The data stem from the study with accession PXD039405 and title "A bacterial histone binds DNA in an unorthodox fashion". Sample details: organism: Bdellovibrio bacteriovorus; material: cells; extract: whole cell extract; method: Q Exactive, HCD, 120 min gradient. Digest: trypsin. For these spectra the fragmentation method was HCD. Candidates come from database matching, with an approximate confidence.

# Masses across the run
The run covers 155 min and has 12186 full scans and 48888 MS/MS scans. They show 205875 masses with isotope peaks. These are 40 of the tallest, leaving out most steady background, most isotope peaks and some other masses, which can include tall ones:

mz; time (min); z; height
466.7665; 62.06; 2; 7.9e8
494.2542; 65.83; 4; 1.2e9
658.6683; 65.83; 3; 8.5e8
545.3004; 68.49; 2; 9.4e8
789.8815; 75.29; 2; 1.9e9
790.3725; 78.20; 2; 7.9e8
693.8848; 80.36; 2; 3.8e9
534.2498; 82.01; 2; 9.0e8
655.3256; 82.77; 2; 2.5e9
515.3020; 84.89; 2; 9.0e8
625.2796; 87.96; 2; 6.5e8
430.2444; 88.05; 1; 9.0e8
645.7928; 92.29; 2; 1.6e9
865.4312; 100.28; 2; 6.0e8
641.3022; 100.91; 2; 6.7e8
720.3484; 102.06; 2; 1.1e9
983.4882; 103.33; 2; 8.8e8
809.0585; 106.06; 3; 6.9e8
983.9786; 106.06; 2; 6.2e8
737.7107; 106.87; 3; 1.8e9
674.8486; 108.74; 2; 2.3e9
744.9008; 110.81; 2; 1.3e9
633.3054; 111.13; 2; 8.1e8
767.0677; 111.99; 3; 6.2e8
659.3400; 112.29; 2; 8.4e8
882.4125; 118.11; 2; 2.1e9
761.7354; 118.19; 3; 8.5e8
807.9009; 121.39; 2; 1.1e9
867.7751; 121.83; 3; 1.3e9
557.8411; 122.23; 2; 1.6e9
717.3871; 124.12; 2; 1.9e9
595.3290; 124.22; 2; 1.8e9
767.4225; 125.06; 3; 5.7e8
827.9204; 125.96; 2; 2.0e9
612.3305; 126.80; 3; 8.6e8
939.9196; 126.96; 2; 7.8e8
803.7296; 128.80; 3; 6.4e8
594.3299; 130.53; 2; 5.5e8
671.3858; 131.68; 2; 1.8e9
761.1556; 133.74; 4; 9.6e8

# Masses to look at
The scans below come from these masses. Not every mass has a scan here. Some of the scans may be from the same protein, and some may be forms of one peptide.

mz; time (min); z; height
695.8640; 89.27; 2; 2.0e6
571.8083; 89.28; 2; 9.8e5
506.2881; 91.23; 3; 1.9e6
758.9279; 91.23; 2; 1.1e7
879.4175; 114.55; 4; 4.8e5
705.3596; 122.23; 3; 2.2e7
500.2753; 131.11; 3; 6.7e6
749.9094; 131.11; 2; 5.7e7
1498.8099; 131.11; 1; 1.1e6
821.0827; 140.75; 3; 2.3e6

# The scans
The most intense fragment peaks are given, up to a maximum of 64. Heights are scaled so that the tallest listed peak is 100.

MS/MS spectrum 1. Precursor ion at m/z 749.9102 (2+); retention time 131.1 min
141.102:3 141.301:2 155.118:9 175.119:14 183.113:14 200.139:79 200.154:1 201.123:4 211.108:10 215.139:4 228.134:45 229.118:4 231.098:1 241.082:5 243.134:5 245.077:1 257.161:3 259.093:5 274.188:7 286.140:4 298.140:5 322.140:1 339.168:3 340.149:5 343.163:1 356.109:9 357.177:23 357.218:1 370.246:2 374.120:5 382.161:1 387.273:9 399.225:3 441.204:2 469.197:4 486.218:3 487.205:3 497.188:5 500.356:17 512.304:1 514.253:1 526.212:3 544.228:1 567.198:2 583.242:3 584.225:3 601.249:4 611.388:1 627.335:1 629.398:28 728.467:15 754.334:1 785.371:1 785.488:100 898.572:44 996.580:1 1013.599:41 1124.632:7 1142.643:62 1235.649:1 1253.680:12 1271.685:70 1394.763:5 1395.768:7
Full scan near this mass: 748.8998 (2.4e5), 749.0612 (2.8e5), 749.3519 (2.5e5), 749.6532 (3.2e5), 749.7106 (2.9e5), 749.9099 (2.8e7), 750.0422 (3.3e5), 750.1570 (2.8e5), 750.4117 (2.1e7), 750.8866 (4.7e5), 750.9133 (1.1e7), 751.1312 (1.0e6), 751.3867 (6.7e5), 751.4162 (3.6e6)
Fragment assignments:
175.119 y1 +R
274.188 y2 +V
387.273 y3 +L
500.356 y4 +L
629.398 y5 +E
728.467 y6 +V
785.488 y7 +G
898.572 y8 +L
1013.599 y9 +D
1142.643 y10 +E
1271.685 y11 +E
228.134 b2 +NL
357.177 b3 +E
486.218 b4 +E
601.249 b5 +D
257.161 y2-NH3
370.246 y3-NH3
611.388 y5-H2O
996.580 y9-NH3
1124.632 y10-H2O
1253.680 y11-H2O
627.335 y11-H2O++
211.108 b2-NH3
339.168 b3-H2O
340.149 b3-NH3
469.197 b4-NH3
584.225 b5-NH3
200.139 a2
201.123 int. DL-CO
215.139 int. LE-CO
229.118 int. DL
231.098 int. EE-CO
241.082 int. EE-H2O
243.134 int. LE
245.077 int. ED
259.093 int. EE
286.140 int. DLG
356.109 int. EED-H2O
374.120 int. EED
399.225 int. LGVE
487.205 int. LEED
Top hit: NLEEDLGVELLVR
Confidence: confident
Other contenders: none found

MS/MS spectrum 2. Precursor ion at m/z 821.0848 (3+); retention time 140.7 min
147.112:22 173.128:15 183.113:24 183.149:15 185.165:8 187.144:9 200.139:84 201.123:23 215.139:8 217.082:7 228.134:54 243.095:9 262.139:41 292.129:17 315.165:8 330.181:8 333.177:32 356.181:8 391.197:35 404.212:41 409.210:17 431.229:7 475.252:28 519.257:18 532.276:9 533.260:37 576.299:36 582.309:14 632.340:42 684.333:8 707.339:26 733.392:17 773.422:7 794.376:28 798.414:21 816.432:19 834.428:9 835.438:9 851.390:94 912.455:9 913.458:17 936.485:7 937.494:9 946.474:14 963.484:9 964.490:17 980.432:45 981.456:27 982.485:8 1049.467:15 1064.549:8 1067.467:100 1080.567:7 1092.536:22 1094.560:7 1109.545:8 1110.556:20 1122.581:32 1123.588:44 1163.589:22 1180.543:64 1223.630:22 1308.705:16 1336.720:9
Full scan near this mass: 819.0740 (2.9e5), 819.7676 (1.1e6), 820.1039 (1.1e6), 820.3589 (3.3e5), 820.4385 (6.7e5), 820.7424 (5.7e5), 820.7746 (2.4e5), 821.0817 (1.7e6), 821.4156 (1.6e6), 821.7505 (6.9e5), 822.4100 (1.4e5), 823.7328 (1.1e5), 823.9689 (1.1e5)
Fragment assignments:
147.112 y1 +K
262.139 y2 +D
333.177 y3 +A
404.212 y4 +A
475.252 y5 +A
576.299 y6 +T
707.339 y7 +M
794.376 y8 +S
851.390 y9 +G
980.432 y10 +E
1067.467 y11 +S
1180.543 y12 +I
228.134 b2 +NL
391.197 b3 +Y
519.257 b4 +Q
632.340 b5 +L
733.392 b6 +T
834.428 b7 +T
1080.567 b9 +FV
315.165 y3-H2O
1049.467 y11-H2O
816.432 b7-H2O
963.484 b8-H2O
964.490 b8-NH3
1163.589 b10-H2O
200.139 a2
173.128 int. VT-CO
183.113 int. VT-H2O
187.144 int. LT-CO
201.123 int. VT
215.139 int. LT
217.082 int. SE
292.129 int. YQ
835.438 b7 iso1
Top hit: NLYQLTTFVTVISEGSMTAAADK isolated at M+1
Confidence: confident
Other contenders: none found

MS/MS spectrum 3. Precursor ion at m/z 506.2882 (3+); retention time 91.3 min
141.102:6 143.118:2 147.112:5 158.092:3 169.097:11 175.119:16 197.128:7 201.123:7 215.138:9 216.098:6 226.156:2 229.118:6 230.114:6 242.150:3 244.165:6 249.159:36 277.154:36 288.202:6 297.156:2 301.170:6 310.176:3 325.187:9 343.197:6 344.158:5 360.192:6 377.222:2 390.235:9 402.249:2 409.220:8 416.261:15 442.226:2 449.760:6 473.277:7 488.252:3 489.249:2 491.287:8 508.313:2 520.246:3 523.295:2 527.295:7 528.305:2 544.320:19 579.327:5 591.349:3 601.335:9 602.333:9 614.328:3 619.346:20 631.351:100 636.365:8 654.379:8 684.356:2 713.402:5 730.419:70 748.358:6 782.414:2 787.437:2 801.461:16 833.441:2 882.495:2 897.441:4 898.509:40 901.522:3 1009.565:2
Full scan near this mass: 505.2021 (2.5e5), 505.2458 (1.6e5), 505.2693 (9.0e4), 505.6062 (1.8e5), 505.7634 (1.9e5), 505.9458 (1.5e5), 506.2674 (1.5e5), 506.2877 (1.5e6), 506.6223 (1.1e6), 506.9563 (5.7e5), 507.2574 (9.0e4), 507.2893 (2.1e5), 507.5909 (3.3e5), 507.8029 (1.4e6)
Fragment assignments:
175.119 y1 +R
288.202 y2 +I
416.261 y3 +Q
544.320 y4 +Q
631.351 y5 +S
730.419 y6 +V
801.461 y7 +A
898.509 y8 +P
449.760 y8++
277.154 b2 +LY
390.235 b3 +L
491.287 b4 +T
619.346 b5 +Q
787.437 b7 +PA
158.092 y1-NH3
527.295 y4-NH3
614.328 y5-NH3
713.402 y6-NH3
473.277 b4-H2O
601.335 b5-H2O
249.159 a2
591.349 a5
141.102 int. PA-CO
169.097 int. PA
197.128 int. LT-H2O
215.138 int. LT
216.098 int. SQ
230.114 int. TQ
242.150 int. QI
297.156 int. QPA
325.187 int. LTQ-H2O
343.197 int. LTQ
344.158 int. SQQ
Top hit: LYLTQPAVSQQIR
Confidence: confident
Other contenders: none found

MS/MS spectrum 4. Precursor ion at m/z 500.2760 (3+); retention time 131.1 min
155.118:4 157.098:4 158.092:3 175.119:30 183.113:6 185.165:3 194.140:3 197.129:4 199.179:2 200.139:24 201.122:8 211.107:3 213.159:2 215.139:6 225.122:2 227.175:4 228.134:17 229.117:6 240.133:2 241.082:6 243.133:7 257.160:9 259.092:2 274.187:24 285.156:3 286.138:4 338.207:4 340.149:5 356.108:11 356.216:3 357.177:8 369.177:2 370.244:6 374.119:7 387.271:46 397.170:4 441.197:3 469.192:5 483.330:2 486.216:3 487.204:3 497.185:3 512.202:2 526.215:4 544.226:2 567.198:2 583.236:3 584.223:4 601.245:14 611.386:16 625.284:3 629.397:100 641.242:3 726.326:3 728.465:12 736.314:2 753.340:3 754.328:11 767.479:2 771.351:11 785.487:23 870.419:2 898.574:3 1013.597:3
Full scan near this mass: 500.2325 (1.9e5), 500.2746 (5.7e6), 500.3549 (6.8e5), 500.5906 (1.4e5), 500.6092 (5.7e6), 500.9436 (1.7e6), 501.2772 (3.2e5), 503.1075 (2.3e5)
The same neutral mass as scan 1, in a different charge state and at about the same time. Recurring here: that scan's y1, y2, y3, y5, y6, y7, y8 and y9.
Fragment assignments:
175.119 y1 +R
274.187 y2 +V
387.271 y3 +L
194.140 y3++
629.397 y5 +EL
728.465 y6 +V
785.487 y7 +G
898.574 y8 +L
1013.597 y9 +D
228.134 b2 +NL
357.177 b3 +E
486.216 b4 +E
601.245 b5 +D
771.351 b7 +LG
870.419 b8 +V
158.092 y1-NH3
257.160 y2-NH3
370.244 y3-NH3
483.330 y4-NH3
611.386 y5-H2O
767.479 y7-H2O
211.107 b2-NH3
340.149 b3-NH3
469.192 b4-NH3
583.236 b5-H2O
584.223 b5-NH3
753.340 b7-H2O
754.328 b7-NH3
200.139 a2
157.098 int. GV
185.165 int. LV-CO
199.179 int. LL-CO
201.122 int. DL-CO
213.159 int. LV
215.139 int. LE-CO
225.122 int. LE-H2O
227.175 int. LL
229.117 int. DL
241.082 int. EE-H2O
243.133 int. LE
259.092 int. EE
286.138 int. DLG
338.207 int. ELL-H2O
356.108 int. EED-H2O
356.216 int. ELL
374.119 int. EED
487.204 int. LEED
Top hit: NLEEDLGVELLVR
Confidence: confident
Other contenders: none found

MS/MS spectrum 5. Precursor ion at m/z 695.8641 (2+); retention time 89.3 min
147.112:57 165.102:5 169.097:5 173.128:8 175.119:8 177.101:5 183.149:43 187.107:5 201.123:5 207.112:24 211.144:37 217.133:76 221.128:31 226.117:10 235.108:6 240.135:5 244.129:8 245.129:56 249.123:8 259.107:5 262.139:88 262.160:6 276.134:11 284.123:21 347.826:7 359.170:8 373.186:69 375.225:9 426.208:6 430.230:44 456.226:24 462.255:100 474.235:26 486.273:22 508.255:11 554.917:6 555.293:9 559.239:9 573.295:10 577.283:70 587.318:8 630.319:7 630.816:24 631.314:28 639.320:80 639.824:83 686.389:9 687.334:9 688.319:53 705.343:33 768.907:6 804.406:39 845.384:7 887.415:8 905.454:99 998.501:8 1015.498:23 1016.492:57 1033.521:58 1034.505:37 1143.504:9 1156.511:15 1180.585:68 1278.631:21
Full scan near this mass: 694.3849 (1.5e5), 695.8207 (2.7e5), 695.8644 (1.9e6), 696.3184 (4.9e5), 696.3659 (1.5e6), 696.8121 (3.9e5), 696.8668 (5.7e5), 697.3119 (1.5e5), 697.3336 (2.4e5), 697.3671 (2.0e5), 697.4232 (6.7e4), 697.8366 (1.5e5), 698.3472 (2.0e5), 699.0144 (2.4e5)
Fragment assignments:
147.112 y1 +K
262.139 y2 +D
375.225 y3 +I
462.255 y4 +S
577.283 y5 +N[+0.9840]
705.343 y6 +Q
804.406 y7 +V
905.454 y8 +T
1033.521 y9 +Q
1180.585 y10 +F
639.320 y11++ +P
211.144 b2 +IP
486.273 b4 +FQ
587.318 b5 +T
686.389 b6 +V
1016.492 b9 +QN[+0.9840]S
244.129 y2-H2O
687.334 y6-H2O
688.319 y6-NH3
1015.498 y9-H2O
508.255 y9-H2O++
630.319 y11-H2O++
630.816 y11-NH3++
998.501 b9-H2O
183.149 a2
173.128 int. TV-CO
201.123 int. TV
217.133 int. PF-CO
245.129 int. PF
276.134 int. FQ
373.186 int. PFQ
474.235 int. PFQT
631.314 y11-NH3++ iso1
639.824 y11++ iso1
Top hit: IPFQTVQN[+0.9840]SIDK
Confidence: confident
Other contenders: none found

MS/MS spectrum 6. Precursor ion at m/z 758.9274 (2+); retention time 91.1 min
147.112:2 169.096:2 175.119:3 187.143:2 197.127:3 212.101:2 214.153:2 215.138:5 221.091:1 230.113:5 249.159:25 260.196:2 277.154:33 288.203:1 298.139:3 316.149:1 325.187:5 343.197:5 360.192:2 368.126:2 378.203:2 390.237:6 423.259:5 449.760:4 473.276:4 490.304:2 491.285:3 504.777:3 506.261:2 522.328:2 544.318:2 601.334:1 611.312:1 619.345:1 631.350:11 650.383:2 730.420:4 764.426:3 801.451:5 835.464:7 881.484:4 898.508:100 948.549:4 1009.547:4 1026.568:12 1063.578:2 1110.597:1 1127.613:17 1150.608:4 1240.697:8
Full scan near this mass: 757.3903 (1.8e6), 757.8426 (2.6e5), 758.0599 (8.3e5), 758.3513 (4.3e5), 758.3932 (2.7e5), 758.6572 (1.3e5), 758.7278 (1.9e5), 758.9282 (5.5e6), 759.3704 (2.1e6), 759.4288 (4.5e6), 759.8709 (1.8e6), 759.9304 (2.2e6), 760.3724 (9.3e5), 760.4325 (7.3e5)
Same neutral mass as scan 3, at another charge and at about the same time. Shared peaks include scan 3's y1, y2, y4, y5, y6, y7, y8 and y8++.
Fragment assignments:
175.119 y1 +R
288.203 y2 +I
544.318 y4 +QQ
631.350 y5 +S
730.420 y6 +V
801.451 y7 +A
898.508 y8 +P
449.760 y8++
1026.568 y9 +Q
1127.613 y10 +T
1240.697 y11 +L
277.154 b2 +LY
390.237 b3 +L
491.285 b4 +T
619.345 b5 +Q
881.484 y8-NH3
1009.547 y9-NH3
504.777 y9-H2O++
1110.597 y10-NH3
473.276 b4-H2O
601.334 b5-H2O
249.159 a2
169.096 int. PA
187.143 int. LT-CO
197.127 int. LT-H2O
212.101 int. TQ-H2O
215.138 int. LT
230.113 int. TQ
325.187 int. LTQ-H2O
343.197 int. LTQ
360.192 int. YLT-H2O
378.203 int. YLT
506.261 int. YLTQ
611.312 int. PAVSQQ
Top hit: LYLTQPAVSQQIR
Confidence: confident
Other contenders: none found
Likely also present: YGM[+15.9949]SDLANGAVYIK (2+), giving y1 147.112, b2 221.091, y2 260.196, b3 368.126, y3 423.259, y4 522.328, y6 650.383, y7 764.426, y8 835.464, y9 948.549, y10 1063.578, y11 1150.608

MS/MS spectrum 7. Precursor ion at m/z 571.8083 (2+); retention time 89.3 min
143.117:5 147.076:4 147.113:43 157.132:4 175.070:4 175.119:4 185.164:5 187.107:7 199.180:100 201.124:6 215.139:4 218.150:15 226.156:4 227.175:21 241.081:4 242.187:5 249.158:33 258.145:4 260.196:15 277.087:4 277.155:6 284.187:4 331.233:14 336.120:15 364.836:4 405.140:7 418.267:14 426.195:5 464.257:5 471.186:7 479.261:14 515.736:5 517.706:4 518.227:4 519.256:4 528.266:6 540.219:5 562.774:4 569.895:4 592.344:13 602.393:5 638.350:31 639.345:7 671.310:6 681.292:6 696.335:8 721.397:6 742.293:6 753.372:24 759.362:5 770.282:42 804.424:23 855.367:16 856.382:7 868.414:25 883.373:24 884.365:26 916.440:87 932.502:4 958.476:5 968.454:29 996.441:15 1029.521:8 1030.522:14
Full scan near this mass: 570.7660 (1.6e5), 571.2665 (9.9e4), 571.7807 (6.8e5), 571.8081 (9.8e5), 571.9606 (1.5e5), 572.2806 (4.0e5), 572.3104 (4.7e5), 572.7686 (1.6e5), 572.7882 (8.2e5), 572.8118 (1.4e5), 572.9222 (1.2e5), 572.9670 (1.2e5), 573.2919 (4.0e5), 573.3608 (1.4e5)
Fragment assignments:
147.113 y1 +K
218.150 y2 +A
331.233 y3 +I
418.267 y4 +S
638.350 y6 +GY
753.372 y7 +D
916.440 y8 +Y
1029.521 y9 +I
227.175 b2 +II
201.124 y2-NH3
199.180 a2
249.158 int. IY-CO
277.155 int. IY
336.120 int. YDG
Top hit: IIYDGYSIAK
Confidence: confident
Other contenders: none found

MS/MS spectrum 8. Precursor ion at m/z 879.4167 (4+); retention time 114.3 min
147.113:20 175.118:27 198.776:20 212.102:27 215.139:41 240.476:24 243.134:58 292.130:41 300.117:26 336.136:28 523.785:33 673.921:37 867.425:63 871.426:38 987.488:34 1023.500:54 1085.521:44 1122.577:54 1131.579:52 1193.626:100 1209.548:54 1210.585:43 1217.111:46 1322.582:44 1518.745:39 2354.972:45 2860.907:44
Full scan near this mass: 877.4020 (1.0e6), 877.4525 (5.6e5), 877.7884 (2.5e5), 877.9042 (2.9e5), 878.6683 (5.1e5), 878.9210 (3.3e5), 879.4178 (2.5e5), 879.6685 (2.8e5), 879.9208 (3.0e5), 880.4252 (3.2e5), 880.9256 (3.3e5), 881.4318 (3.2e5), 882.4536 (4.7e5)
Fragment assignments: -
Top hit: no confident match

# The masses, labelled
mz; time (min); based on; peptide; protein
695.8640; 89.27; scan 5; IPFQTVQN[+0.9840]SIDK; DUF4375 domain-containing protein (Q6MMH9)
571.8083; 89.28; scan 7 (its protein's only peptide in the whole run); IIYDGYSIAK; Ubiquinone/menaquinone biosynthesis protein (Q6MKN8) (rests on one peptide)
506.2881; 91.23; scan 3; LYLTQPAVSQQIR; LysR family transcriptional regulator (A0A1Z3NAF6)
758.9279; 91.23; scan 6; LYLTQPAVSQQIR; LysR family transcriptional regulator (A0A1Z3NAF6)
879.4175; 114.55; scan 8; no label; -
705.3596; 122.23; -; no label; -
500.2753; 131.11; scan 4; NLEEDLGVELLVR; LysR family transcriptional regulator (A0A1Z3NAF6)
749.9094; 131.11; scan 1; NLEEDLGVELLVR; LysR family transcriptional regulator (A0A1Z3NAF6)
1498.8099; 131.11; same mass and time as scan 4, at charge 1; NLEEDLGVELLVR; LysR family transcriptional regulator (A0A1Z3NAF6)
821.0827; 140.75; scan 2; NLYQLTTFVTVISEGSMTAAADK isolated at M+1; LysR family transcriptional regulator (A0A1Z3NAF6)

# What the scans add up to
- Scans 1, 2, 3, 4 and 6: 3 peptides of LysR family transcriptional regulator (B9G79_13235, A0A1Z3NAF6). These scans cover residues 3-51 of its 301 residues.